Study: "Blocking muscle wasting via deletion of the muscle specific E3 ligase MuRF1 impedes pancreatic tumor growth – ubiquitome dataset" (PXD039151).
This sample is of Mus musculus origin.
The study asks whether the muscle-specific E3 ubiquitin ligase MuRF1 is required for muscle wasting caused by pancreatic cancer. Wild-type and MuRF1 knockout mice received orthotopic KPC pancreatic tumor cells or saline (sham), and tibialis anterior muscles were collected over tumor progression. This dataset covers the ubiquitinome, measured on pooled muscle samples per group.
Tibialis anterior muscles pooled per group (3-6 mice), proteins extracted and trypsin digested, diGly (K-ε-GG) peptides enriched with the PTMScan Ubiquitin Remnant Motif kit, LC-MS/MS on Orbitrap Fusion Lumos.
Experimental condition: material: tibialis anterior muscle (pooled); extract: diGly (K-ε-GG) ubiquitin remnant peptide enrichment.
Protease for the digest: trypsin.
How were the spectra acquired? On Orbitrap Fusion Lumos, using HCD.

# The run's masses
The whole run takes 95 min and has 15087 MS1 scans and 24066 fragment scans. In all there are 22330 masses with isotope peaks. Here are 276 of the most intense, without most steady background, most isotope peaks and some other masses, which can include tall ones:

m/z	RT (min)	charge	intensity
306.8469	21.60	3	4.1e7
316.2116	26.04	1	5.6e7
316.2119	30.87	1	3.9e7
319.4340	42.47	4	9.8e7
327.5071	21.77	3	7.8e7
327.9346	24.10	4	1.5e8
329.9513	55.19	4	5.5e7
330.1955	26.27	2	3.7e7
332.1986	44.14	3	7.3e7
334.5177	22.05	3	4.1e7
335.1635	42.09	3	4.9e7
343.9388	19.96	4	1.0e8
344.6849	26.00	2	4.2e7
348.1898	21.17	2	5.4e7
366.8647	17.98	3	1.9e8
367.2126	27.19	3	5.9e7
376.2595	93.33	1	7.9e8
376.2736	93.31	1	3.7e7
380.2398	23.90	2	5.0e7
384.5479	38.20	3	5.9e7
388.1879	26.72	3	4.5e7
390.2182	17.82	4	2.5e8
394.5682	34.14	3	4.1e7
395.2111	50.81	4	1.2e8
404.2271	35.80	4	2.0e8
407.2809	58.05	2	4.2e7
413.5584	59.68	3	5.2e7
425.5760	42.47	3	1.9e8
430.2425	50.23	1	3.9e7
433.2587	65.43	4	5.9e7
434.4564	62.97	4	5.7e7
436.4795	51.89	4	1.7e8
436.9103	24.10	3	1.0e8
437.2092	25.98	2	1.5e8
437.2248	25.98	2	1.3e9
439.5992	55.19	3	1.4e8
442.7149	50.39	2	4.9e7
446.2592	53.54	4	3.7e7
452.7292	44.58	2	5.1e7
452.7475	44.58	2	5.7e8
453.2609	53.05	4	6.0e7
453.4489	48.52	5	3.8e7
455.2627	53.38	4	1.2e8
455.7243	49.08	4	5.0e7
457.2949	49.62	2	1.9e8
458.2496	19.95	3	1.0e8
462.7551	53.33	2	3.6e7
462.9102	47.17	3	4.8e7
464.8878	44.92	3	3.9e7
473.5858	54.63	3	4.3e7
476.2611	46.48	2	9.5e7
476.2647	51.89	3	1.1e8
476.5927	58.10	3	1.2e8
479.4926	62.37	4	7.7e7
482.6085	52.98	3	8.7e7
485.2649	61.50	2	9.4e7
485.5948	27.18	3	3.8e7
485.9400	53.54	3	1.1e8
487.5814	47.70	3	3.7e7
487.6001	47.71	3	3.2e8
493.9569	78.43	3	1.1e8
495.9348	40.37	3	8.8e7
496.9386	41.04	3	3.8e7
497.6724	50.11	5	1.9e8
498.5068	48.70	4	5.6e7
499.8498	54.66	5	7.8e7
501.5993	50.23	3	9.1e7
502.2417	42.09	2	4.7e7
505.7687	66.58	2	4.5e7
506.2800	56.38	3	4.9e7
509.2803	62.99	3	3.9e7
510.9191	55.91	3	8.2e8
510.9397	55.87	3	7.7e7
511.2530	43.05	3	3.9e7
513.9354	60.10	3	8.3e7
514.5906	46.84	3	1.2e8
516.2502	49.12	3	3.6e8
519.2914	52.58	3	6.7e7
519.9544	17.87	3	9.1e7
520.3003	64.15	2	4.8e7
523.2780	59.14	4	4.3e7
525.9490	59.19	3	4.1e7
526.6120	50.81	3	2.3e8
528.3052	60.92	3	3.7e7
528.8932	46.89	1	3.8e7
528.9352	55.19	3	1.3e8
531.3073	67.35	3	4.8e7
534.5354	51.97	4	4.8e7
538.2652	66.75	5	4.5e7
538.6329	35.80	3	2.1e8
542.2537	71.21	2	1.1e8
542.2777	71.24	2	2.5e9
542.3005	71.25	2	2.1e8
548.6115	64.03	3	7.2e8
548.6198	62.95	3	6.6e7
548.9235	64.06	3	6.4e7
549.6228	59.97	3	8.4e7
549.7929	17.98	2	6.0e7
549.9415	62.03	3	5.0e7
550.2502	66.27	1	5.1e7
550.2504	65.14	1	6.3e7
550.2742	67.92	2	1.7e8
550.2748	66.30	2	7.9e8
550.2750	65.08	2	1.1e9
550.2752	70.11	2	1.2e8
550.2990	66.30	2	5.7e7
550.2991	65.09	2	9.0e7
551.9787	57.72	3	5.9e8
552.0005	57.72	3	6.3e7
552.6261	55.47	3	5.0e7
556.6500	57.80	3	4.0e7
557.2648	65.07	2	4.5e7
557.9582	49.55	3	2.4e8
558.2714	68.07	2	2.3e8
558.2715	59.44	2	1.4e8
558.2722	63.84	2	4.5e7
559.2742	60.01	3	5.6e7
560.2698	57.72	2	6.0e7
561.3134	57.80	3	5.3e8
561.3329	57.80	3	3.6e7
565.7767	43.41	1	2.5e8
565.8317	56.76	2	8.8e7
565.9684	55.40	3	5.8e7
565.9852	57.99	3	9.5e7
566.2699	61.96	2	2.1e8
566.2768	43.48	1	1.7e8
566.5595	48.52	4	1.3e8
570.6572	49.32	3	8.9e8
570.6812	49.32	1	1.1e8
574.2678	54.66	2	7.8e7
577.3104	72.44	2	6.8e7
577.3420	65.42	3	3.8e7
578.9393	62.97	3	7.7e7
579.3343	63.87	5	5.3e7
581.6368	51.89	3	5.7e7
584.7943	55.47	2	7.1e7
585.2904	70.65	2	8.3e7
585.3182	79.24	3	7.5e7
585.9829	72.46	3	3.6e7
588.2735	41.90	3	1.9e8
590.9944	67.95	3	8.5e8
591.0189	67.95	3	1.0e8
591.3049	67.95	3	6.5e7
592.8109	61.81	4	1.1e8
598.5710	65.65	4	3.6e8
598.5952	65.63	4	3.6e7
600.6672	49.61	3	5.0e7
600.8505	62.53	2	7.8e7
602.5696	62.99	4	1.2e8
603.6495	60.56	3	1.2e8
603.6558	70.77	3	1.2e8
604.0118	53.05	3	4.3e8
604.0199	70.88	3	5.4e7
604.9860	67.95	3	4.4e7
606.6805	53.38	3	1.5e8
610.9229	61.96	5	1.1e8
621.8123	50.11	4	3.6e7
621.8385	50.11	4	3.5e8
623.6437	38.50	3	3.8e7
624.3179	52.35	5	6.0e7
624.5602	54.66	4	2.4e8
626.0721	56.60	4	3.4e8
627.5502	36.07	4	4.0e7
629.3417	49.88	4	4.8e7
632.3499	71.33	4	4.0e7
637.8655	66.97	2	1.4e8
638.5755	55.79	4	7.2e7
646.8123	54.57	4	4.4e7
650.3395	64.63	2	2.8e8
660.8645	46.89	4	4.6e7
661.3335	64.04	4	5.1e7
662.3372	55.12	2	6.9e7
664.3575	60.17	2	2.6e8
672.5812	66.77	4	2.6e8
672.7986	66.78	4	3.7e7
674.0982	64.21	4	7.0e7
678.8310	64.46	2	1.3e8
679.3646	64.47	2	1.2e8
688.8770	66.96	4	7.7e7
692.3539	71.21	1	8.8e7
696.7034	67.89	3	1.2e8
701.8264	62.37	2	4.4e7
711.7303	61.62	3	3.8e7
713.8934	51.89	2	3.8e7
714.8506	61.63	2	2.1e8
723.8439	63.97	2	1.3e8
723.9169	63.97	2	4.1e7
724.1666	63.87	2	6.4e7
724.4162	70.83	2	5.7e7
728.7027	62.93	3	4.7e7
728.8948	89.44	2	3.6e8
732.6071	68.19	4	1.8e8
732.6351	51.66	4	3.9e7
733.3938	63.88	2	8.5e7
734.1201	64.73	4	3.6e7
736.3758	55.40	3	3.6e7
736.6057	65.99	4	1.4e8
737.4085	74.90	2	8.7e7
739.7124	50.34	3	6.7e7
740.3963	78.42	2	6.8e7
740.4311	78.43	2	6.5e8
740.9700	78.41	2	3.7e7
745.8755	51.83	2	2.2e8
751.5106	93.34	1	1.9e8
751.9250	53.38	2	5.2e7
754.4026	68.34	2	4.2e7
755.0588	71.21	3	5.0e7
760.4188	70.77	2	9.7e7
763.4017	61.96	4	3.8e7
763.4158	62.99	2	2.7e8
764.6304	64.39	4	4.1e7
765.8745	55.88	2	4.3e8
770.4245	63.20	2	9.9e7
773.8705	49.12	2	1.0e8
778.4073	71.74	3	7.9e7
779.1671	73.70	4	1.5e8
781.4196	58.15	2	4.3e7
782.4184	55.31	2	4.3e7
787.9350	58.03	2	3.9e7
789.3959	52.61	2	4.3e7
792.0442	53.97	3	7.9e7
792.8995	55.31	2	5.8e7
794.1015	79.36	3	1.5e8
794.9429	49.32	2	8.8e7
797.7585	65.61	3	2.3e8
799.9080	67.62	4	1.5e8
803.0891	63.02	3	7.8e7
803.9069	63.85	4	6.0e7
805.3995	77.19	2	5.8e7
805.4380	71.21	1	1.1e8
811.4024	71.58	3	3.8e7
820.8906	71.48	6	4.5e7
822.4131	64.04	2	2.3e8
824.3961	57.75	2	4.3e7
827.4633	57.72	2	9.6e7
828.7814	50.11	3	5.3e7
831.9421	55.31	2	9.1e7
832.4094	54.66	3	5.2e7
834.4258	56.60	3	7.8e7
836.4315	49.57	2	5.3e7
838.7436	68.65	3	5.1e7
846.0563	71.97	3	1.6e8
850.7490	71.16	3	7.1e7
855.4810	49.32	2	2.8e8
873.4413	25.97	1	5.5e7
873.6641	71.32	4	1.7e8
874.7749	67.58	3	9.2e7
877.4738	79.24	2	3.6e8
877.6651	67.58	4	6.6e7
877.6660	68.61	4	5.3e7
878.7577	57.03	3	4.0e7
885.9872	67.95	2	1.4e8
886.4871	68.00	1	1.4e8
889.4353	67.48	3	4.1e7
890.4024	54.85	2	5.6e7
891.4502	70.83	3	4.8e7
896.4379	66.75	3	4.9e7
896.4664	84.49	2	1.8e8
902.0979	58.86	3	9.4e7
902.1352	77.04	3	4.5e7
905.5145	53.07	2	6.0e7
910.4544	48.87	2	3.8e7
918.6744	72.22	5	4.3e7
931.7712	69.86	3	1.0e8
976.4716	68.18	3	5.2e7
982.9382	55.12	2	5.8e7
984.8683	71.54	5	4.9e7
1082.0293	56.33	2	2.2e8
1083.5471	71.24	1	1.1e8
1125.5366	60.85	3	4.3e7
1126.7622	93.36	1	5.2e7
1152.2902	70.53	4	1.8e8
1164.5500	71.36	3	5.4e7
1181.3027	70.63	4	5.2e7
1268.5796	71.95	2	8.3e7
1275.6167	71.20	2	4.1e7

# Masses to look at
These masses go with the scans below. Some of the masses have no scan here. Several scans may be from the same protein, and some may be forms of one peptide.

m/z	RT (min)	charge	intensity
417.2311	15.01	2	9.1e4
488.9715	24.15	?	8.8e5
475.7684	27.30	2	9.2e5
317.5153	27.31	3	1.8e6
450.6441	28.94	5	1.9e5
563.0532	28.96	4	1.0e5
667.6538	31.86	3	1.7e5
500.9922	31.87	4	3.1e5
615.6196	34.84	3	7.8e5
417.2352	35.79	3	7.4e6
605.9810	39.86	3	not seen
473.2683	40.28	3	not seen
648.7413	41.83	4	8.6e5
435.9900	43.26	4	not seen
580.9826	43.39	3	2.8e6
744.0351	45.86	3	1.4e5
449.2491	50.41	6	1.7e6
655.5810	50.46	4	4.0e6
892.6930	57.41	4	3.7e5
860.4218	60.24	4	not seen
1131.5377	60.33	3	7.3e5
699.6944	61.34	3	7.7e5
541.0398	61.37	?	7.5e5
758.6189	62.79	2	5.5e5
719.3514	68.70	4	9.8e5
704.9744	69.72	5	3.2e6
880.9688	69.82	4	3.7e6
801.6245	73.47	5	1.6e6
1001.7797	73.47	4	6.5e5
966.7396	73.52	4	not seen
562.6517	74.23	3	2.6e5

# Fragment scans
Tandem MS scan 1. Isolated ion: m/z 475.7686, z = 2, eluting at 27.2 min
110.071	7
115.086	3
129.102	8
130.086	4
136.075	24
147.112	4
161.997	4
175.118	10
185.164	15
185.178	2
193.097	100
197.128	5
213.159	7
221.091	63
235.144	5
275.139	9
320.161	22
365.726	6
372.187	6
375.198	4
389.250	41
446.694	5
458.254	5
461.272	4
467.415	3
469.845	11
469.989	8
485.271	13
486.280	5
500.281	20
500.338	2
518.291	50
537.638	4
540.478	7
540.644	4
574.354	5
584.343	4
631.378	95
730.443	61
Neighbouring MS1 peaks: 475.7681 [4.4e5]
Putative IDs:
1. GYVIEK(gg)K: 99%
Explained peaks: 129.102 [y1-H2O] | 130.086 [y1-NH3] | 136.075 [Imm-Y] | 147.112 [y1] | 185.164 [int VI-CO] | 193.097 [a2] | 213.159 [int VI] | 221.091 [b2] | 320.161 [b3] | 365.726 [y5++] | 372.187 [int EK(gg)] | 389.250 [y2] | 485.271 [int IEK(gg)] | 500.281 [y3-H2O] | 518.291 [y3] | 584.343 [int VIEK(gg)] | 631.378 [y4] | 730.443 [y5]

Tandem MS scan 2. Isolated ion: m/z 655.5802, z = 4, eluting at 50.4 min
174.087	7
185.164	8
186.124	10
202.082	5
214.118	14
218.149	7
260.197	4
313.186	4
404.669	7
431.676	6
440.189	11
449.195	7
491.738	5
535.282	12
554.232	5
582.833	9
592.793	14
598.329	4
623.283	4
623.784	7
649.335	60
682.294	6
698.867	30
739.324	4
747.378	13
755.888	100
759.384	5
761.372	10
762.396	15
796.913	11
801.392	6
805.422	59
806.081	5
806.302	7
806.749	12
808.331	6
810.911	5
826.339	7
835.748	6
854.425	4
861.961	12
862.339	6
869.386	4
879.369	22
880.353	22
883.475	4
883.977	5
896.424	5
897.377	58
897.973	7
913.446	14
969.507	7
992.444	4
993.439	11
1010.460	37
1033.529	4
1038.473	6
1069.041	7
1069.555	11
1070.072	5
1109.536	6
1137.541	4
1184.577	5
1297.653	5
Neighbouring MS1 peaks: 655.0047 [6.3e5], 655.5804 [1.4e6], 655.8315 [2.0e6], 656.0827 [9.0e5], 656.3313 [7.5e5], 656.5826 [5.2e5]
Putative IDs:
1. NSSGHAQGSAIVNVLDRPGPC(cam)QNLK: 99%
Explained peaks: 174.087 [a2] | 186.124 [int VN-CO] | 202.082 [b2] | 214.118 [int VN] | 260.197 [y2] | 313.186 [int VNV] | 404.669 [b9-H2O++] | 440.189 [b10-H2O++] | 449.195 [b10++] | 535.282 [y9++] | 554.232 [b6] | 592.793 [y10++] | 649.335 [y11++] | 682.294 [b7] | 698.867 [y12++] | 739.324 [b8] | 747.378 [y13-NH3++] | 755.888 [y13++] | 759.384 [y6] | 796.913 [y14-NH3++] | 805.422 [y14++] | 806.749 [y23+++] | 808.331 [b9-H2O] | 826.339 [b9] | 835.748 [y24+++] | 861.961 [y15++] | 869.386 [a10] | 879.369 [b10-H2O] | 880.353 [b10-NH3] | 896.424 [y8-NH3] | 897.377 [b10] | 913.446 [y8] | 969.507 [y18++] | 992.444 [b11-H2O] | 993.439 [b11-NH3] | 1010.460 [b11] | 1033.529 [y19++] | 1069.555 [y9] | 1109.536 [b12] | 1184.577 [y10] | 1297.653 [y11]

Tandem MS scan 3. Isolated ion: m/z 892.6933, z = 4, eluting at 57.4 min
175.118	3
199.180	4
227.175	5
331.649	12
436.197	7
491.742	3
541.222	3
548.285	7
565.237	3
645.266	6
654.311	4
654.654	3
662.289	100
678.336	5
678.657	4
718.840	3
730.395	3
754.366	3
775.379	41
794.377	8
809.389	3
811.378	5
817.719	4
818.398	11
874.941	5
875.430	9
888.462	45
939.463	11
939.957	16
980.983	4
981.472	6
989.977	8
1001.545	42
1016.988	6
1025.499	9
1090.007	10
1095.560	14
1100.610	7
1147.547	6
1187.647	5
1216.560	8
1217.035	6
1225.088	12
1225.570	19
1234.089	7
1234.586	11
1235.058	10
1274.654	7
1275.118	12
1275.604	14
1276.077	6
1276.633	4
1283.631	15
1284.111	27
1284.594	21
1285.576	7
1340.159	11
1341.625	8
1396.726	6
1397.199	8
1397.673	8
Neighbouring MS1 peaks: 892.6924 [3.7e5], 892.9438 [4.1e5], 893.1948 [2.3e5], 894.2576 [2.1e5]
Putative IDs:
1. KAMKDGVHDIPEDAQLETAENSSVIIIPEC(cam)TR with an M+1 precursor: 90%
2. KAMKDGVHDIPEDAQLETAEN(deam)SSVIIIPEC(cam)TR: 5%
Either deamidation, or the instrument picked a heavier isotope.
Explained peaks, taking the likeliest candidate: 175.118 [y1] | 199.180 [int II-CO] | 227.175 [int II] | 331.649 [y5++] | 436.197 [y3] | 491.742 [b9++] | 541.222 [int PEDAQ] | 548.285 [b10++] | 565.237 [y4] | 645.266 [y5-NH3] | 654.311 [int PEDAQL] | 662.289 [y5] | 718.840 [b13++] | 730.395 [b7] | 754.366 [b14++] | 775.379 [y6] | 809.389 [b15-H2O++] | 818.398 [b15++] | 874.941 [b16++] | 888.462 [y7] | 939.463 [b17++] | 939.957 [b17++ isotope] | 980.983 [b18-H2O++] | 981.472 [b18-NH3++] | 989.977 [b18++] | 1001.545 [y8] | 1016.988 [b19-NH3++] | 1025.499 [b19++] | 1090.007 [b20++] | 1095.560 [b10] | 1100.610 [y9] | 1187.647 [y10] | 1225.088 [b23-H2O++] | 1225.570 [b23-NH3++] | 1234.089 [b23++] | 1234.586 [b23++ isotope] | 1274.654 [y11] | 1275.118 [b24-NH3++] | 1283.631 [b24++] | 1340.159 [b25++] | 1341.625 [y24-H2O++]

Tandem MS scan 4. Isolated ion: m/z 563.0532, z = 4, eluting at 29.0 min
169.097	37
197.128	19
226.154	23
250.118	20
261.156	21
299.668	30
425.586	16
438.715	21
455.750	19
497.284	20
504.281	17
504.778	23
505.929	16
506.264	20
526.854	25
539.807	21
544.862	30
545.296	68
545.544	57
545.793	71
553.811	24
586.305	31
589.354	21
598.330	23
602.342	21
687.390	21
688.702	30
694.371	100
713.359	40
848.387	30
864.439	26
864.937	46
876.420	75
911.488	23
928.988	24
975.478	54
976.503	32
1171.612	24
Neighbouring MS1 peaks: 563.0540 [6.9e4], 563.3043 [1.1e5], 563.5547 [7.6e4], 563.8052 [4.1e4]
Putative IDs:
1. APPKKPDSKEPVVYDTHVNK: 99%
Explained peaks: 169.097 [b2] | 197.128 [int PV] | 226.154 [int PK] | 261.156 [y2] | 299.668 [y5++] | 438.715 [y7++] | 497.284 [y4] | 505.929 [y13+++] | 506.264 [y13+++ isotope] | 539.807 [b10++] | 545.296 [y19++++] | 545.544 [y19++++ isotope] | 545.793 [y19++++ 2nd isotope] | 586.305 [y10++] | 598.330 [y5] | 687.390 [b13++] | 694.371 [y18+++] | 713.359 [y6] | 864.439 [y15++] | 864.937 [y15++ isotope] | 876.420 [y7] | 975.478 [y8] | 1171.612 [y10]

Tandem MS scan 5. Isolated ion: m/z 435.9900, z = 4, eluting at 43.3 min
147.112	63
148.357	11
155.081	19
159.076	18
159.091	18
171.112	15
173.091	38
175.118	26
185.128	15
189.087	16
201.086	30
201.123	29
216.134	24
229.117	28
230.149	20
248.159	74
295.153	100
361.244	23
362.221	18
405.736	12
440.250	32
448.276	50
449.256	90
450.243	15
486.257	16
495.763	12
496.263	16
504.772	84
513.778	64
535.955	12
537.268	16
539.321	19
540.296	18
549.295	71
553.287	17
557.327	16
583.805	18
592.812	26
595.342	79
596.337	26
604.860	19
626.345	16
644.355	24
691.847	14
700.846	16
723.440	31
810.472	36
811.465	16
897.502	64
Putative IDs:
1. VKIDTSAESSKFSLTK: 99%
Explained peaks: 147.112 [y1] | 159.076 [int SA] | 173.091 [int AE-CO] | 189.087 [int TS] | 201.086 [int AE] | 201.123 [int SL] | 216.134 [int SK] | 229.117 [int ID] | 230.149 [y2-H2O] | 248.159 [y2] | 361.244 [y3] | 362.221 [y6++] | 405.736 [y7++] | 440.250 [y8-H2O++] | 448.276 [y4] | 449.256 [y8++] | 504.772 [y9-H2O++] | 513.778 [y9++] | 539.321 [b5-H2O] | 540.296 [b5-NH3] | 549.295 [y10++] | 557.327 [b5] | 583.805 [y11-H2O++] | 592.812 [y11++] | 595.342 [y5] | 626.345 [b6-H2O] | 644.355 [b6] | 691.847 [y13-H2O++] | 700.846 [y13++] | 723.440 [y6] | 810.472 [y7] | 897.502 [y8]

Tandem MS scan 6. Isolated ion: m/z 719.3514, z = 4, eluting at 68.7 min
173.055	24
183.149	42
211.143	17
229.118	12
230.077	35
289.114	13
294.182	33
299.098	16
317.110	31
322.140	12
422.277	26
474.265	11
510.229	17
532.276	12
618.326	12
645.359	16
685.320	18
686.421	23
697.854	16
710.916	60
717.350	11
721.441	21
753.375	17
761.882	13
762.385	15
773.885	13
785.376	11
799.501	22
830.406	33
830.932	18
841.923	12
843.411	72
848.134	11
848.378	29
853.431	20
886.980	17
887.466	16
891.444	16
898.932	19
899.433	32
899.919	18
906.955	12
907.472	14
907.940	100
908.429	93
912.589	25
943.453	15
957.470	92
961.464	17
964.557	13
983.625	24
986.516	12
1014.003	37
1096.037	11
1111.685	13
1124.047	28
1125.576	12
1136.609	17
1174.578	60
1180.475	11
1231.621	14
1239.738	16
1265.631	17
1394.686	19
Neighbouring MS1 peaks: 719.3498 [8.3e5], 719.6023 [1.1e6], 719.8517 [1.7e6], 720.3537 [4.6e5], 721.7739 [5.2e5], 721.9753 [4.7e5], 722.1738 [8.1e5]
Putative IDs:
1. DGGSPITGYLVEYQEEGDKDWIKFK: 99%
Explained peaks: 173.055 [b2] | 183.149 [int PI-CO] | 211.143 [int PI] | 229.118 [int VE] | 230.077 [b3] | 289.114 [a4] | 294.182 [y2] | 299.098 [b4-H2O] | 317.110 [b4] | 322.140 [int TGY] | 422.277 [y3] | 474.265 [y7-NH3++] | 532.276 [int PITGY] | 645.359 [int PITGYL] | 685.320 [b8] | 697.854 [y11++] | 721.441 [y5] | 753.375 [y12-NH3++] | 761.882 [y12++] | 762.385 [y12++ isotope] | 843.411 [y13++] | 848.378 [b9] | 853.431 [y21+++] | 898.932 [y14-H2O++] | 899.433 [y14-H2O++ isotope] | 907.940 [y14++] | 943.453 [b10-H2O] | 957.470 [y15++] | 961.464 [b10] | 964.557 [y7] | 1014.003 [y16++] | 1124.047 [y18++] | 1136.609 [y9] | 1174.578 [y19++] | 1394.686 [y11]
Looks chimeric with: QAGAQALILVGLER (2+, m/z 719.92): 686.421 [y6] | 799.501 [y7] | 912.589 [y8] | 983.625 [y9] | 1111.685 [y10] | 1239.738 [y12]

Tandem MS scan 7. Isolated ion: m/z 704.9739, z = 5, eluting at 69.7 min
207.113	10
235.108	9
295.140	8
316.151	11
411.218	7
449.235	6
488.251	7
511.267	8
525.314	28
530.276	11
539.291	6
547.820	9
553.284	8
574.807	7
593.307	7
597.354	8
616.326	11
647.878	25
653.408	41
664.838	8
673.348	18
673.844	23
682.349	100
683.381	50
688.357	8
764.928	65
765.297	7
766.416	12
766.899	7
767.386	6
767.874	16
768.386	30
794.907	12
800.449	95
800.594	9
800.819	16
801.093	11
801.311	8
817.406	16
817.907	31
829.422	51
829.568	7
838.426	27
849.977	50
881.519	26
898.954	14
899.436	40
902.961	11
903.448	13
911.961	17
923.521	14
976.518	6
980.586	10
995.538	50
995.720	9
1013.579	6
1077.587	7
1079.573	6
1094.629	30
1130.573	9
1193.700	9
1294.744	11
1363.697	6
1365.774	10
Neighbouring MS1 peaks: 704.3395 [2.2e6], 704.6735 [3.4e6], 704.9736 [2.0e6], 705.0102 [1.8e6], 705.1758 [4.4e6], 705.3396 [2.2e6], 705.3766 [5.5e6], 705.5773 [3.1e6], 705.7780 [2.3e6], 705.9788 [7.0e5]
Putative IDs:
1. RSDGGKYVITATNPAGSFVAYATVNVLDKPGPVR: 99%
Explained peaks: 207.113 [int SF-CO] | 235.108 [int SF] | 511.267 [b15+++] | 525.314 [y5] | 530.276 [b16+++] | 539.291 [b10++] | 547.820 [y10++] | 574.807 [b11++] | 597.354 [y11++] | 616.326 [b12-H2O++] | 647.878 [y12++] | 653.408 [y6] | 673.348 [b13-H2O++] | 673.844 [b13-NH3++] | 682.349 [b13++] | 764.928 [y14++] | 794.907 [b16++] | 800.449 [y15++] | 829.422 [b17-H2O++] | 838.426 [b17++] | 849.977 [y16++] | 881.519 [y8] | 902.961 [b18-H2O++] | 903.448 [b18-NH3++] | 911.961 [b18++] | 923.521 [y17++] | 976.518 [b9] | 980.586 [y9] | 995.538 [y19++] | 1079.573 [y21++] | 1094.629 [y10] | 1193.700 [y11] | 1294.744 [y12] | 1363.697 [b13] | 1365.774 [y13]

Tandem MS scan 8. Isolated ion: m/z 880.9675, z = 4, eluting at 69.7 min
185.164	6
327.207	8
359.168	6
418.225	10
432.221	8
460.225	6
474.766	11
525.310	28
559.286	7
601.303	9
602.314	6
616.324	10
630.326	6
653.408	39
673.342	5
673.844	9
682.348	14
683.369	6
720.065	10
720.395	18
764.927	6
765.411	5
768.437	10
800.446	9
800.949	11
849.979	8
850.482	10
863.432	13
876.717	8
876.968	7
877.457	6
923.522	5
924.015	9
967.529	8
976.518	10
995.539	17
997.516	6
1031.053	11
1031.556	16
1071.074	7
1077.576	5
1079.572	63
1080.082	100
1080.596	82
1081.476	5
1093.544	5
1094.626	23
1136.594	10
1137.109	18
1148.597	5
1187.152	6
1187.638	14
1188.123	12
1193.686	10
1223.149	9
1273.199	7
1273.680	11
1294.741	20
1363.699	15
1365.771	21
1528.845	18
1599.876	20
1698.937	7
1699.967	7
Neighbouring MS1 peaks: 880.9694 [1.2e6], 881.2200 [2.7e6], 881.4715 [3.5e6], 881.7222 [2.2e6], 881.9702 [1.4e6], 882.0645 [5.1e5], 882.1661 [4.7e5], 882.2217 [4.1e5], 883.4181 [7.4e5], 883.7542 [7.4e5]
The same neutral mass as scan 7, in a different charge state and at about the same time. Shared peaks include that scan's y12, y13, y14++, y15++, y16++, y17++, y19++ and y21++.
Putative IDs:
1. RSDGGKYVITATNPAGSFVAYATVNVLDKPGPVR: 99%
Explained peaks: 327.207 [y6++] | 359.168 [b3] | 432.221 [b8++] | 525.310 [y5] | 559.286 [b17+++] | 601.303 [b6] | 616.324 [b12-H2O++] | 653.408 [y6] | 673.342 [b13-H2O++] | 673.844 [b13-NH3++] | 682.348 [b13++] | 720.065 [y21+++] | 720.395 [y21+++ isotope] | 764.927 [y14++] | 768.437 [y7] | 800.446 [y15++] | 800.949 [y15++ isotope] | 849.979 [y16++] | 850.482 [y16++ isotope] | 863.432 [b8] | 876.717 [precursor-NH3++++] | 876.968 [precursor-NH3++++ isotope] | 923.522 [y17++] | 976.518 [b9] | 995.539 [y19++] | 1031.053 [y20++] | 1031.556 [y20++ isotope] | 1071.074 [y21-NH3++] | 1077.576 [b10] | 1079.572 [y21++] | 1080.082 [y21++ isotope] | 1094.626 [y10] | 1136.594 [y22++] | 1148.597 [b11] | 1187.152 [y23++] | 1193.686 [y11] | 1273.199 [y25++] | 1294.741 [y12] | 1363.699 [b13] | 1365.771 [y13] | 1528.845 [y14] | 1599.876 [y15] | 1698.937 [y16]

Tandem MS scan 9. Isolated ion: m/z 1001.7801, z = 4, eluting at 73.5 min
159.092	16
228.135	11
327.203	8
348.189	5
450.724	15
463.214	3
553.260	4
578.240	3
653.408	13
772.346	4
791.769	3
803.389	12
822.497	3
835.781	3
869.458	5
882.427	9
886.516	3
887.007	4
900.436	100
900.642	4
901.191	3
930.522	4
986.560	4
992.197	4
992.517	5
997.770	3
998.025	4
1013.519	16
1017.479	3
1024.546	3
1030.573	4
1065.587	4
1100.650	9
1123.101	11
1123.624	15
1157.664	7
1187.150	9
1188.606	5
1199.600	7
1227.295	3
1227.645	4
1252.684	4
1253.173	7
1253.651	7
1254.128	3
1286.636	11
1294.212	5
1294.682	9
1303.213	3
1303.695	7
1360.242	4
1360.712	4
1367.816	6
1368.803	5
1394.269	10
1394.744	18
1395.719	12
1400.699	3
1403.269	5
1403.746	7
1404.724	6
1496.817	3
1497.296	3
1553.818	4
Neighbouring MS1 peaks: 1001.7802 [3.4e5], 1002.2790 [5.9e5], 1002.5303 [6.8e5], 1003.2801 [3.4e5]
Putative IDs:
1. LNVLGRPGPPVGPIKFESISADQMTLSWLPPKDDGGSK: 99%
Explained peaks: 159.092 [Imm-W] | 228.135 [b2] | 327.203 [b3] | 348.189 [y4] | 450.724 [y9++] | 463.214 [y5] | 553.260 [int PPKDD] | 578.240 [y6] | 653.408 [b6] | 791.769 [b23+++] | 803.389 [y8] | 882.427 [y9-H2O] | 886.516 [b17++] | 900.436 [y9] | 986.560 [b19++] | 1013.519 [y10] | 1065.587 [b21++] | 1100.650 [b11] | 1123.101 [b22++] | 1157.664 [b12] | 1187.150 [b23++] | 1199.600 [y11] | 1252.684 [b24++] | 1286.636 [y12] | 1294.212 [b25-H2O++] | 1294.682 [b25-NH3++] | 1303.213 [b25++] | 1367.816 [b14] | 1394.269 [b27-H2O++] | 1394.744 [b27-NH3++] | 1403.269 [b27++]

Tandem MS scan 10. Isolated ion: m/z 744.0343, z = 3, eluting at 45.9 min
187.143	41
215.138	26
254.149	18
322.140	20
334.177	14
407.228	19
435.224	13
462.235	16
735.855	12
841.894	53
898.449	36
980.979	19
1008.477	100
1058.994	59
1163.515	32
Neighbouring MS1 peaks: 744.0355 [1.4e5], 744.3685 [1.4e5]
Putative IDs:
1. ITGYIVEYKEEGKEEWEK: 90%
Explained peaks: 187.143 [a2] | 215.138 [b2] | 254.149 [b3-H2O] | 322.140 [int TGY] | 334.177 [int GYI] | 407.228 [a4] | 435.224 [b4] | 462.235 [y3] | 841.894 [y13++] | 898.449 [y14++] | 1008.477 [y16++] | 1058.994 [y17++] | 1163.515 [y9]

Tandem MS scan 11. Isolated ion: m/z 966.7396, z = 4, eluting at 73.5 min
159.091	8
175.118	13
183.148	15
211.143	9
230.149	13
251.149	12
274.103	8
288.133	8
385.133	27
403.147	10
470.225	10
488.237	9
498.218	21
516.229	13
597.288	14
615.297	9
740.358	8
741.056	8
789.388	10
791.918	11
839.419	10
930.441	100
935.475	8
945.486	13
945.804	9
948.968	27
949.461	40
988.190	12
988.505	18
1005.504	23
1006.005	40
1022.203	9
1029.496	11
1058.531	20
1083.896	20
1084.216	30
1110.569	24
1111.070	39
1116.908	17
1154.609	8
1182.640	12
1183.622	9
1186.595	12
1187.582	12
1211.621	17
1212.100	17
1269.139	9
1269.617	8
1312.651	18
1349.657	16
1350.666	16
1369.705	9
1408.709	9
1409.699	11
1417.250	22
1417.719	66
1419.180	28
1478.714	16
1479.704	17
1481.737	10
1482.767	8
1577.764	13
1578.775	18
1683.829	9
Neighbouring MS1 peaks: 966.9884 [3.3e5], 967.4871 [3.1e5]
Putative IDs:
1. ESADLVWTKPLSDGGSPILGYVVEYQ(deam)KPGTAQWDR: 85%
2. another sequence or form: 15%
Explained peaks: 159.091 [Imm-W] | 175.118 [y1] | 274.103 [int SAD] | 288.133 [int WT] | 385.133 [b4-H2O] | 403.147 [b4] | 470.225 [int PLSDG] | 488.237 [a5] | 498.218 [b5-H2O] | 516.229 [b5] | 597.288 [b6-H2O] | 615.297 [b6] | 740.358 [y12++] | 741.056 [y19+++] | 839.419 [y14++] | 930.441 [y8] | 945.486 [y26+++] | 949.461 [y16++] | 988.190 [y27+++] | 1006.005 [y17++] | 1058.531 [y9] | 1083.896 [y29+++] | 1110.569 [b10-NH3] | 1111.070 [y19++] | 1116.908 [y30+++] | 1154.609 [y31+++] | 1187.582 [y10] | 1211.621 [y22++] | 1269.139 [y23++] | 1312.651 [y24++] | 1350.666 [y11] | 1408.709 [y26-H2O++] | 1417.719 [y26++] | 1479.704 [y12] | 1481.737 [y27++] | 1578.775 [y13]

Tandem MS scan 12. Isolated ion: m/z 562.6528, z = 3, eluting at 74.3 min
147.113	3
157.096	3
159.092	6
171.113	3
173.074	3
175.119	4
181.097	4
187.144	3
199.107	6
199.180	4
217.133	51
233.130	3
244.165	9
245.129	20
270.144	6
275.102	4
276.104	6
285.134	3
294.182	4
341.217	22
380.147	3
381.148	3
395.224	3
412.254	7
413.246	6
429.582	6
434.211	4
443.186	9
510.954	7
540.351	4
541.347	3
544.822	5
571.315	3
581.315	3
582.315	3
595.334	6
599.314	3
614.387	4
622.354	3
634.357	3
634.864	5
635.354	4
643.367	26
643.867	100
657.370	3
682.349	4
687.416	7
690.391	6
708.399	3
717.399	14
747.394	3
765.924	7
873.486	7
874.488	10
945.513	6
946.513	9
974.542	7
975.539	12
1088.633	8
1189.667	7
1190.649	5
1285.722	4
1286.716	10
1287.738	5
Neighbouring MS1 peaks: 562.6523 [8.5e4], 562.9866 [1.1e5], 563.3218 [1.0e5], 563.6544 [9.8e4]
Putative IDs:
1. GVPFPTLTWFKAPPK: 99%
Explained peaks: 147.113 [y1] | 157.096 [b2] | 159.092 [Imm-W] | 171.113 [y3++] | 244.165 [y2] | 341.217 [y3] | 395.224 [y4-NH3] | 412.254 [y4] | 540.351 [y5] | 599.314 [b6] | 634.357 [y11-H2O++] | 643.367 [y11++] | 687.416 [y6] | 873.486 [y7] | 974.542 [y8] | 1285.722 [y11]

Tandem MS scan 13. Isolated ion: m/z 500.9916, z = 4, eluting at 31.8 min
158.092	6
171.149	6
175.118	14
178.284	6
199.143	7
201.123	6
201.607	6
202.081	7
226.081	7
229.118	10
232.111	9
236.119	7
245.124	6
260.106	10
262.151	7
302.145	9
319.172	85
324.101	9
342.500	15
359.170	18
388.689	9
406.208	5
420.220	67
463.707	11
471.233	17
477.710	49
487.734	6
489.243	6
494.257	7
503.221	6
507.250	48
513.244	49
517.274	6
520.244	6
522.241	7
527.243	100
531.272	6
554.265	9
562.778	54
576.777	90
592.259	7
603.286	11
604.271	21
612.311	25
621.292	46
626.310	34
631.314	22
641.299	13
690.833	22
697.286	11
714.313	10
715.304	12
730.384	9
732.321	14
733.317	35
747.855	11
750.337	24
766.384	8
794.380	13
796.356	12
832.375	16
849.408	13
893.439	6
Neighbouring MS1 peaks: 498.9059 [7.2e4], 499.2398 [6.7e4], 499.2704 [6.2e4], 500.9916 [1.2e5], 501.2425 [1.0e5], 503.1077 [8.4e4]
Putative IDs:
1. RSDSGKYC(cam)VVVENSTGSR: 99%
Explained peaks: 158.092 [y1-NH3] | 171.149 [int VV-CO] | 175.118 [y1] | 199.143 [int VV] | 201.123 [int VE-CO] | 201.607 [y4-H2O++] | 202.081 [int NS] | 229.118 [int VE] | 232.111 [int C(cam)V-CO] | 245.124 [y2-NH3] | 260.106 [int C(cam)V] | 262.151 [y2] | 302.145 [y3-NH3] | 319.172 [y3] | 324.101 [int YC(cam)] | 359.170 [b3] | 388.689 [b7-H2O++] | 420.220 [y4] | 477.710 [b8++] | 489.243 [y5-H2O] | 503.221 [b5] | 507.250 [y5] | 522.241 [int YC(cam)VV] | 527.243 [b9++] | 576.777 [b10++] | 603.286 [y6-H2O] | 604.271 [y6-NH3] | 621.292 [y6] | 626.310 [b11++] | 631.314 [b6] | 690.833 [b12++] | 732.321 [y7-H2O] | 733.317 [y7-NH3] | 747.855 [b13++] | 750.337 [y7] | 766.384 [a7] | 794.380 [b7] | 832.375 [y8-NH3] | 849.408 [y8]

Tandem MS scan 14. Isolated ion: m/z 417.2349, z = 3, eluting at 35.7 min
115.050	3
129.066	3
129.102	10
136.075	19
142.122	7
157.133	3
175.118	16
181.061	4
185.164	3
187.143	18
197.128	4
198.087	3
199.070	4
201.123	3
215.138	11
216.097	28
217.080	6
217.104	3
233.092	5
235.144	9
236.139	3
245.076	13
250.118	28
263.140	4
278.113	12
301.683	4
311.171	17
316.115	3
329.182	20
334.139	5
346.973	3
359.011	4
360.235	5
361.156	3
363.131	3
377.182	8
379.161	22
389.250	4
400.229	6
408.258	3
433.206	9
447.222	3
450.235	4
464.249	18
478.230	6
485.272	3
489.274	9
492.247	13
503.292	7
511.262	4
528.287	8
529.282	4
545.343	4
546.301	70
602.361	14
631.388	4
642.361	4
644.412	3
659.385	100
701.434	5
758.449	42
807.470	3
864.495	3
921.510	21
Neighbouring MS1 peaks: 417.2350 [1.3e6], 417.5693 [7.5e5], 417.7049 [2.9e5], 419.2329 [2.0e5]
Putative IDs:
1. ITNYVIEK(gg)R: 50%
2. ITNYVLEK(gg)R: 50%
Leucine and isoleucine cannot be told apart here.
Explained peaks, taking the likeliest candidate: 136.075 [Imm-Y] | 175.118 [y1] | 187.143 [a2] | 197.128 [b2-H2O] | 198.087 [int TN-H2O] | 215.138 [b2] | 216.097 [int TN] | 235.144 [int YV-CO] | 250.118 [int NY-CO] | 263.140 [int YV] | 278.113 [int NY] | 311.171 [b3-H2O] | 329.182 [b3] | 377.182 [int NYV] | 379.161 [int TNY] | 400.229 [y2-NH3] | 464.249 [a4] | 478.230 [int TNYV] | 485.272 [int IEK(gg)] | 492.247 [b4] | 528.287 [y3-H2O] | 529.282 [y3-NH3] | 546.301 [y3] | 642.361 [y4-NH3] | 659.385 [y4] | 758.449 [y5] | 921.510 [y6]

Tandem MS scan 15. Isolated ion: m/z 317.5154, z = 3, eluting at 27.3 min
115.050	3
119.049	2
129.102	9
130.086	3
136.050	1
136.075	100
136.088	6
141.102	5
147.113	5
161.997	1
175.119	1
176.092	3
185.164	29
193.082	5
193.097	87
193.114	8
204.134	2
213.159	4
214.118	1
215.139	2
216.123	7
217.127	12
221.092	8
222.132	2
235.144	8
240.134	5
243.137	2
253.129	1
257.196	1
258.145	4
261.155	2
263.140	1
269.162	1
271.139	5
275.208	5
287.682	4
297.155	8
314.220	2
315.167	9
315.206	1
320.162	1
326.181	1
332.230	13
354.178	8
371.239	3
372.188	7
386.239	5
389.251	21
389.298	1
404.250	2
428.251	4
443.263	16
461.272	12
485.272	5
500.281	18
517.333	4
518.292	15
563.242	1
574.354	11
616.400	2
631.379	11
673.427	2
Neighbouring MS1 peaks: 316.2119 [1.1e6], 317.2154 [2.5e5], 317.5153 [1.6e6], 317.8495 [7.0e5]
The same neutral mass as scan 1, at another charge and at about the same time. Shared peaks include scan 1's b2, b3, y1, y2, y3 and y4.
Putative IDs:
1. GYVIEK(gg)K: 98%
Explained peaks: 129.102 [y1-H2O] | 130.086 [y1-NH3] | 136.075 [Imm-Y] | 147.113 [y1] | 185.164 [int VI-CO] | 193.097 [a2] | 213.159 [int VI] | 221.092 [b2] | 235.144 [int YV-CO] | 263.140 [int YV] | 320.162 [b3] | 354.178 [int EK(gg)-H2O] | 371.239 [y2-H2O] | 372.188 [int EK(gg)] | 389.251 [y2] | 485.272 [int IEK(gg)] | 500.281 [y3-H2O] | 518.292 [y3] | 631.379 [y4]

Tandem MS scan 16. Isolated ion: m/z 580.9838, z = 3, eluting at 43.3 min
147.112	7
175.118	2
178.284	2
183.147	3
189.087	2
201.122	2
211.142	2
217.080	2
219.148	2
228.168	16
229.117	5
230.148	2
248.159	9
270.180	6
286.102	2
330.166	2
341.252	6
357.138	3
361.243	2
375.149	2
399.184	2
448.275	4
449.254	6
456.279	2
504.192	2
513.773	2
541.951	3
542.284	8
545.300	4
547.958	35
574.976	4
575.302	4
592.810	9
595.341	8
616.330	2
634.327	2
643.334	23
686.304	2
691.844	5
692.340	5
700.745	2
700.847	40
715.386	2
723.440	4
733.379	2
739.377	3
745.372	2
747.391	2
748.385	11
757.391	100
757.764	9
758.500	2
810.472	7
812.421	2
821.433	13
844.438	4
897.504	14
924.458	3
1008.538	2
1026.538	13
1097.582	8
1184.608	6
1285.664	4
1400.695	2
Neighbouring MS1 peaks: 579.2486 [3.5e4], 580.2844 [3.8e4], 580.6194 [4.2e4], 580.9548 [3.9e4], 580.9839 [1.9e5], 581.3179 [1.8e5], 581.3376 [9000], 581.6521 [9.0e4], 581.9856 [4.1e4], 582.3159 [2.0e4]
Same neutral mass as scan 5, in a different charge state and at about the same time. Shared peaks include scan 5's y5, y6, y7, y8, y8++, y9++, y11++ and y13++.
Putative IDs:
1. VKIDTSAESSKFSLTK: 99%
Explained peaks: 147.112 [y1] | 189.087 [int TS] | 201.122 [int SL] | 211.142 [b2-NH3] | 217.080 [int DT] | 228.168 [b2] | 229.117 [int ID] | 230.148 [y2-H2O] | 248.159 [y2] | 330.166 [int IDT] | 341.252 [b3] | 361.243 [y3] | 375.149 [int DTSA] | 448.275 [y4] | 449.254 [y8++] | 456.279 [b4] | 513.773 [y9++] | 547.958 [y15+++] | 574.976 [precursor-H2O+++] | 575.302 [precursor-NH3+++] | 592.810 [y11++] | 595.341 [y5] | 634.327 [y12-H2O++] | 643.334 [y12++] | 691.844 [y13-H2O++] | 692.340 [y13-NH3++] | 700.847 [y13++] | 715.386 [b7] | 723.440 [y6] | 747.391 [b14++] | 748.385 [y14-H2O++] | 757.391 [y14++] | 810.472 [y7] | 812.421 [y15-H2O++] | 821.433 [y15++] | 844.438 [b8] | 897.504 [y8] | 1008.538 [y9-H2O] | 1026.538 [y9] | 1097.582 [y10] | 1184.608 [y11] | 1285.664 [y12] | 1400.695 [y13]

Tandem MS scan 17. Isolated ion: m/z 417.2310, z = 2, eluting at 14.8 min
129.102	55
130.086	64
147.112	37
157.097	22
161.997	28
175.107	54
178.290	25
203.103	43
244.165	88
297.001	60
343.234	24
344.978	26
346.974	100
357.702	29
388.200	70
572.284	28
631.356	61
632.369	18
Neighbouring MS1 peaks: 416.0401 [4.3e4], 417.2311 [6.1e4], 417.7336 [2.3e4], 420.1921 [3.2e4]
Putative IDs:
1. TTC(cam)KVPK: 95%
Explained peaks: 129.102 [y1-H2O] | 130.086 [y1-NH3] | 147.112 [y1] | 175.107 [a2] | 203.103 [b2] | 244.165 [y2] | 343.234 [y3] | 357.702 [y6-H2O++] | 388.200 [int C(cam)KV] | 572.284 [b5-H2O] | 631.356 [y5]

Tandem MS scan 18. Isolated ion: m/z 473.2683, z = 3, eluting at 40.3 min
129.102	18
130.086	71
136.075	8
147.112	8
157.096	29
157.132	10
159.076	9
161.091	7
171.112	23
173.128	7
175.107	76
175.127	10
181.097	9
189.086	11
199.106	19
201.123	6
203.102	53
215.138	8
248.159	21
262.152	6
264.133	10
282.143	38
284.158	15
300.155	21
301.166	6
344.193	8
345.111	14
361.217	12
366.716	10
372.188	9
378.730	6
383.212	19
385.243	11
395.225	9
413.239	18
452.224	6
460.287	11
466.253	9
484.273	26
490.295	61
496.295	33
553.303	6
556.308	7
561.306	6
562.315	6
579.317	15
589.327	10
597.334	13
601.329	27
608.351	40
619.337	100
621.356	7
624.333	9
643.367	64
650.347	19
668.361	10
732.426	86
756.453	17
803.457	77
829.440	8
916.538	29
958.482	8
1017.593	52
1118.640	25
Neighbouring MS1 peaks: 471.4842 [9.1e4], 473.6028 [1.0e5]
Putative IDs:
1. TTPTTLALEK(gg)TK: 99%
Explained peaks: 129.102 [y1-H2O] | 130.086 [y1-NH3] | 147.112 [y1] | 171.112 [int TP-CO] | 175.107 [a2] | 181.097 [int TP-H2O] | 199.106 [int TP] | 203.102 [b2] | 215.138 [int TL] | 248.159 [y2] | 282.143 [b3-H2O] | 300.155 [b3] | 301.166 [y4-H2O++] | 344.193 [int K(gg)T] | 366.716 [y5++] | 372.188 [int EK(gg)] | 413.239 [int PTTL] | 484.273 [int PTTLA] | 490.295 [y3] | 556.308 [int ALEK(gg)] | 601.329 [y4-H2O] | 608.351 [y10++] | 619.337 [y4] | 668.361 [b7-H2O] | 732.426 [y5] | 803.457 [y6] | 916.538 [y7] | 1017.593 [y8] | 1118.640 [y9]
Looks chimeric with: TSIFIAHR (2+, m/z 472.77): 189.086 [b2] | 383.212 [y3] | 496.295 [y4] | 643.367 [y5] | 756.453 [y6]

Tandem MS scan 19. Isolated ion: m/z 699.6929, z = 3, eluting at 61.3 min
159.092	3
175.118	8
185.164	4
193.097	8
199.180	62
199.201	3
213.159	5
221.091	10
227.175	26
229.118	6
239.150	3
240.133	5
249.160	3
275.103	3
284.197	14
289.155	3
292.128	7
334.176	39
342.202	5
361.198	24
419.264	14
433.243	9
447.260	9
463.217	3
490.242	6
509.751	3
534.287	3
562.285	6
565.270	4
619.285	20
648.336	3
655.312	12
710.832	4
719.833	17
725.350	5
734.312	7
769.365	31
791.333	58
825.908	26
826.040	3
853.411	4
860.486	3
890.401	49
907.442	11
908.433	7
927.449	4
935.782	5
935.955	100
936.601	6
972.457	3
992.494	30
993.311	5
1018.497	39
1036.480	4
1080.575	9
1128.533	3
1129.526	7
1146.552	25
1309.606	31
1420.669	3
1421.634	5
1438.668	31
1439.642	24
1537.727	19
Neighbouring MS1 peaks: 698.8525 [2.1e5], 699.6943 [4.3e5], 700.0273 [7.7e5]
Putative IDs:
1. ILGYIVEYQKVGDEEWR: 99%
Explained peaks: 159.092 [Imm-W] | 175.118 [y1] | 185.164 [int IV-CO] | 193.097 [int GY-CO] | 199.180 [a2] | 213.159 [int IV] | 221.091 [int GY] | 227.175 [b2] | 229.118 [int VE] | 284.197 [b3] | 292.128 [int YQ] | 334.176 [int LGY] | 342.202 [int IVE] | 361.198 [y2] | 419.264 [a4] | 433.243 [int GYIV] | 447.260 [b4] | 490.242 [y3] | 509.751 [y8++] | 565.270 [y9-NH3++] | 619.285 [y4] | 655.312 [y10++] | 710.832 [y11-H2O++] | 719.833 [y11++] | 734.312 [y5] | 769.365 [y12++] | 791.333 [y6] | 825.908 [y13++] | 890.401 [y7] | 907.442 [y14++] | 935.955 [y15++] | 992.494 [y16++] | 1018.497 [y8] | 1128.533 [y9-H2O] | 1129.526 [y9-NH3] | 1146.552 [y9] | 1309.606 [y10] | 1421.634 [y11-NH3] | 1438.668 [y11] | 1537.727 [y12]

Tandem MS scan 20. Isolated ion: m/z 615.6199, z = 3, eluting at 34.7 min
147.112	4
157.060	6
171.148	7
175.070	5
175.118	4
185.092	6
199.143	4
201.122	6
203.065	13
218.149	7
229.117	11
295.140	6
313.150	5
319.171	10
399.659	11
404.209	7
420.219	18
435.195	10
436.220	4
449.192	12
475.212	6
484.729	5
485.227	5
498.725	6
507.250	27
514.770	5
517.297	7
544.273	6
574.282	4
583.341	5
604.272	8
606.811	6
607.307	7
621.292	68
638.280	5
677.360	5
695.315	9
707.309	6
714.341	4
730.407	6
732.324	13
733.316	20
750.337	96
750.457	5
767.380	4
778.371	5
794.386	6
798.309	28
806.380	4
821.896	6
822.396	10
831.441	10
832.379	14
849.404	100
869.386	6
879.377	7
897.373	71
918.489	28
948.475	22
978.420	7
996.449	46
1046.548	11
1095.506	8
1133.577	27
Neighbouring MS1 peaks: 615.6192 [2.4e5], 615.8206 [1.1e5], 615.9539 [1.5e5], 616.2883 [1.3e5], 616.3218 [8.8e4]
Relative to scan 13, this peptide measures about 156.10 Da lighter. Shared peaks include scan 13's y1, y3, y4, y5, y6, y7 and y8. Shifted by that mass, divided by the ion's charge: that scan's b3 to 203.065 (b2 here), b6 to 475.212 (b5 here), b7 to 638.280 (b6 here), b8++ to 399.659 (b7++ here), b9++ to 449.192 (b8++ here).
Putative IDs:
1. SDSGKYC(cam)VVVENSTGSR: 99%
Explained peaks: 171.148 [int VV-CO] | 175.070 [a2] | 175.118 [y1] | 199.143 [int VV] | 201.122 [int VE-CO] | 203.065 [b2] | 229.117 [int VE] | 319.171 [y3] | 399.659 [b7++] | 420.219 [y4] | 436.220 [int SGKY] | 449.192 [b8++] | 475.212 [b5] | 498.725 [b9++] | 507.250 [y5] | 604.272 [y6-NH3] | 621.292 [y6] | 638.280 [b6] | 732.324 [y7-H2O] | 733.316 [y7-NH3] | 750.337 [y7] | 778.371 [y14++] | 798.309 [b7] | 821.896 [y15++] | 822.396 [y15++ isotope] | 832.379 [y8-NH3] | 849.404 [y8] | 869.386 [a8] | 897.373 [b8] | 948.475 [y9] | 978.420 [b9-H2O] | 996.449 [b9] | 1095.506 [b10]

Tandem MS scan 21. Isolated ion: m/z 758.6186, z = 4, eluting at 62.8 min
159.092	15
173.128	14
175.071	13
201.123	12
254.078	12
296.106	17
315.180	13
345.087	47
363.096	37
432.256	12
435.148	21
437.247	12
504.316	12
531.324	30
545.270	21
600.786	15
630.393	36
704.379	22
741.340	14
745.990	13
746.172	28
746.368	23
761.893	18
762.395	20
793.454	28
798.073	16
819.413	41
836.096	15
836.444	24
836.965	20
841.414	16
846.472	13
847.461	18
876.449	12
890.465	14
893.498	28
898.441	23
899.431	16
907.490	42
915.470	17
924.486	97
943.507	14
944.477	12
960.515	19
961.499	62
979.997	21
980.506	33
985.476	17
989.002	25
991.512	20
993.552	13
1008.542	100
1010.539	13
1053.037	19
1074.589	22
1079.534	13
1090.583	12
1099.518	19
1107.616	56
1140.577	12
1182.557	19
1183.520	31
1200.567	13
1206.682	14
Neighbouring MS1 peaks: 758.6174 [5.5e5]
Putative IDs:
1. DSC(cam)YLTWKEPLDDGGSVVTNYVVERK with an M+1 precursor: 99%
Explained peaks: 159.092 [Imm-W] | 173.128 [int VT-CO] | 175.071 [a2] | 201.123 [int VT] | 315.180 [int WK] | 345.087 [b3-H2O] | 363.096 [b3] | 432.256 [y3] | 531.324 [y4] | 545.270 [int TWKE] | 630.393 [y5] | 704.379 [y13++] | 761.893 [y14++] | 762.395 [y14++ isotope] | 793.454 [y6] | 798.073 [y21+++] | 819.413 [y15++] | 890.465 [y7-NH3] | 907.490 [y7] | 915.470 [y17-H2O++] | 924.486 [y17++] | 979.997 [y18-H2O++] | 980.506 [y18-H2O++ isotope] | 989.002 [y18++] | 991.512 [y8-NH3] | 1008.542 [y8] | 1053.037 [y19++] | 1090.583 [y9-NH3] | 1107.616 [y9] | 1183.520 [b9] | 1206.682 [y10]

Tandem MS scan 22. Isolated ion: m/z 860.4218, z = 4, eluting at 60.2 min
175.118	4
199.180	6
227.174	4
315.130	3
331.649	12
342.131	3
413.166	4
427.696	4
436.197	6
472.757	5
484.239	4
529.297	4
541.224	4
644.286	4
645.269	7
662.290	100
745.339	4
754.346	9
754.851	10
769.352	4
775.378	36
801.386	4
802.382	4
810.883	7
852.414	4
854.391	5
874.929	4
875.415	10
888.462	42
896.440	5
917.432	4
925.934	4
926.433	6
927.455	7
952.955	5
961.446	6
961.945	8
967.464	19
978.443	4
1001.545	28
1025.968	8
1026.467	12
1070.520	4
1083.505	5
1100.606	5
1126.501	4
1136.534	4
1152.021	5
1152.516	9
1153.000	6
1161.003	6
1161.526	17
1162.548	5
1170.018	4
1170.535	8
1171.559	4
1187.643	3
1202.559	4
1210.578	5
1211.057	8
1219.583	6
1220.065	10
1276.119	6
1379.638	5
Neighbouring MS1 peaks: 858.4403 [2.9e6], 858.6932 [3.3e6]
Putative IDs:
1. AMKDGVHDIPEDAQLETAENSSVIIIPEC(cam)TR: 99%
Explained peaks: 175.118 [y1] | 199.180 [int II-CO] | 227.174 [int II] | 315.130 [int DAQ] | 331.649 [y5++] | 342.131 [int PED] | 413.166 [int PEDA] | 427.696 [b8++] | 436.197 [y3] | 484.239 [b9++] | 541.224 [int PEDAQ] | 644.286 [y5-H2O] | 645.269 [y5-NH3] | 662.290 [y5] | 745.339 [b14-H2O++] | 754.346 [b14++] | 754.851 [b14++ isotope] | 775.378 [y6] | 802.382 [b15-NH3++] | 810.883 [b15++] | 854.391 [b8] | 875.415 [b16++] | 888.462 [y7] | 917.432 [b17-NH3++] | 925.934 [b17++] | 926.433 [b17++ isotope] | 952.955 [b18-NH3++] | 961.446 [b18++] | 961.945 [b18++ isotope] | 967.464 [b9] | 1001.545 [y8] | 1025.968 [b19++] | 1026.467 [b19++ isotope] | 1100.606 [y9] | 1126.501 [b21++] | 1161.003 [b22-H2O++] | 1161.526 [b22-NH3++] | 1170.018 [b22++] | 1187.643 [y10] | 1210.578 [b23-H2O++] | 1211.057 [b23-NH3++] | 1219.583 [b23++] | 1276.119 [b24++] | 1379.638 [b13]

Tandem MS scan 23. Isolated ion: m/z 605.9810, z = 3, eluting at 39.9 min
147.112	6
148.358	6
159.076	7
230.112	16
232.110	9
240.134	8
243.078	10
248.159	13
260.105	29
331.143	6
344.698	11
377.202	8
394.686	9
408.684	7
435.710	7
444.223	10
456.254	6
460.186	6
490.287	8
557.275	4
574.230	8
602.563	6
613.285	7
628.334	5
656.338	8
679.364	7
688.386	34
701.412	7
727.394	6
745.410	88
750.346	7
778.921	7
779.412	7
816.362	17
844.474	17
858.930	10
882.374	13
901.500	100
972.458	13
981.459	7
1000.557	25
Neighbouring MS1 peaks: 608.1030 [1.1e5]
Putative IDs:
1. VC(cam)AENK(gg)VGVGPTIETK: 99%
Explained peaks: 147.112 [y1] | 232.110 [a2] | 248.159 [y2] | 260.105 [b2] | 331.143 [b3] | 344.698 [y6++] | 377.202 [y3] | 408.684 [b6++] | 456.254 [int NK(gg)V] | 460.186 [b4] | 490.287 [y4] | 574.230 [b5] | 688.386 [y6] | 727.394 [y7-H2O] | 745.410 [y7] | 778.921 [y14++] | 816.362 [b6] | 844.474 [y8] | 858.930 [y15++] | 901.500 [y9] | 972.458 [b8] | 1000.557 [y10]

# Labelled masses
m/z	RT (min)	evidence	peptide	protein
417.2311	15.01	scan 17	TTC(cam)KVPK	Ttn
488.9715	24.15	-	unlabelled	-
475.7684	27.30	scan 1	GYVIEK(gg)K	Ttn
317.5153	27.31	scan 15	GYVIEK(gg)K	Ttn
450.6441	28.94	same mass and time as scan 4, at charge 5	APPKKPDSKEPVVYDTHVNK	Ttn
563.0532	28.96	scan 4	APPKKPDSKEPVVYDTHVNK	Ttn
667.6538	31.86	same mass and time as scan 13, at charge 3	RSDSGKYC(cam)VVVENSTGSR	Ttn
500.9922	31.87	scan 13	RSDSGKYC(cam)VVVENSTGSR	Ttn
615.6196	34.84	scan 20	SDSGKYC(cam)VVVENSTGSR	Ttn
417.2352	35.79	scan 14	ITNYVIEK(gg)R (I or L uncertain)	Ttn
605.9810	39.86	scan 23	VC(cam)AENK(gg)VGVGPTIETK	Ttn
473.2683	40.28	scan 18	TTPTTLALEK(gg)TK	Ttn
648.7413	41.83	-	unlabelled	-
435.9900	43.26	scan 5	VKIDTSAESSKFSLTK	Ttn
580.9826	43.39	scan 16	VKIDTSAESSKFSLTK	Ttn
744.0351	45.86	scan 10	ITGYIVEYKEEGKEEWEK	Ttn
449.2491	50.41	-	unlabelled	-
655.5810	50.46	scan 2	NSSGHAQGSAIVNVLDRPGPC(cam)QNLK	Ttn
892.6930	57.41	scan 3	KAMKDGVHDIPEDAQLETAENSSVIIIPEC(cam)TR with an M+1 precursor	Ttn
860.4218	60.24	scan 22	AMKDGVHDIPEDAQLETAENSSVIIIPEC(cam)TR	Ttn
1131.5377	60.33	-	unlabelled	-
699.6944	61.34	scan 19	ILGYIVEYQKVGDEEWR	Ttn
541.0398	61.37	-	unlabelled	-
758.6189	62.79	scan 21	DSC(cam)YLTWKEPLDDGGSVVTNYVVERK with an M+1 precursor	Ttn
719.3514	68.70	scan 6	DGGSPITGYLVEYQEEGDKDWIKFK	Ttn
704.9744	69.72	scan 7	RSDGGKYVITATNPAGSFVAYATVNVLDKPGPVR	Ttn
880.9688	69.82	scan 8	RSDGGKYVITATNPAGSFVAYATVNVLDKPGPVR	Ttn
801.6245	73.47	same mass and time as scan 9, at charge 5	LNVLGRPGPPVGPIKFESISADQMTLSWLPPKDDGGSK	Ttn
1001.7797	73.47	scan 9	LNVLGRPGPPVGPIKFESISADQMTLSWLPPKDDGGSK	Ttn
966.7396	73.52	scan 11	ESADLVWTKPLSDGGSPILGYVVEYQ(deam)KPGTAQWDR	Ttn
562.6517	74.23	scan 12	GVPFPTLTWFKAPPK	Ttn

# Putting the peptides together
- Scans 1, 2, 3, 4, 5, 6, 7, 8, 9, 10, 11, 12, 13, 14, 15, 16, 17, 18, 19, 20, 21, 22 and 23: 20 peptides of Titin (Ttn, A2ASS6). These scans cover residues 17641-17672, 17734-17740, 17931-17961, 18000-18046, 18241-18258, 18658-18669, 18672-18689, 18758-18764, 18933-18949, 19113-19138, 19225-19249, 19607-19641, 19774-19798, 19863-19878, 20039-20054 and 20057-20090 of its 35213 residues.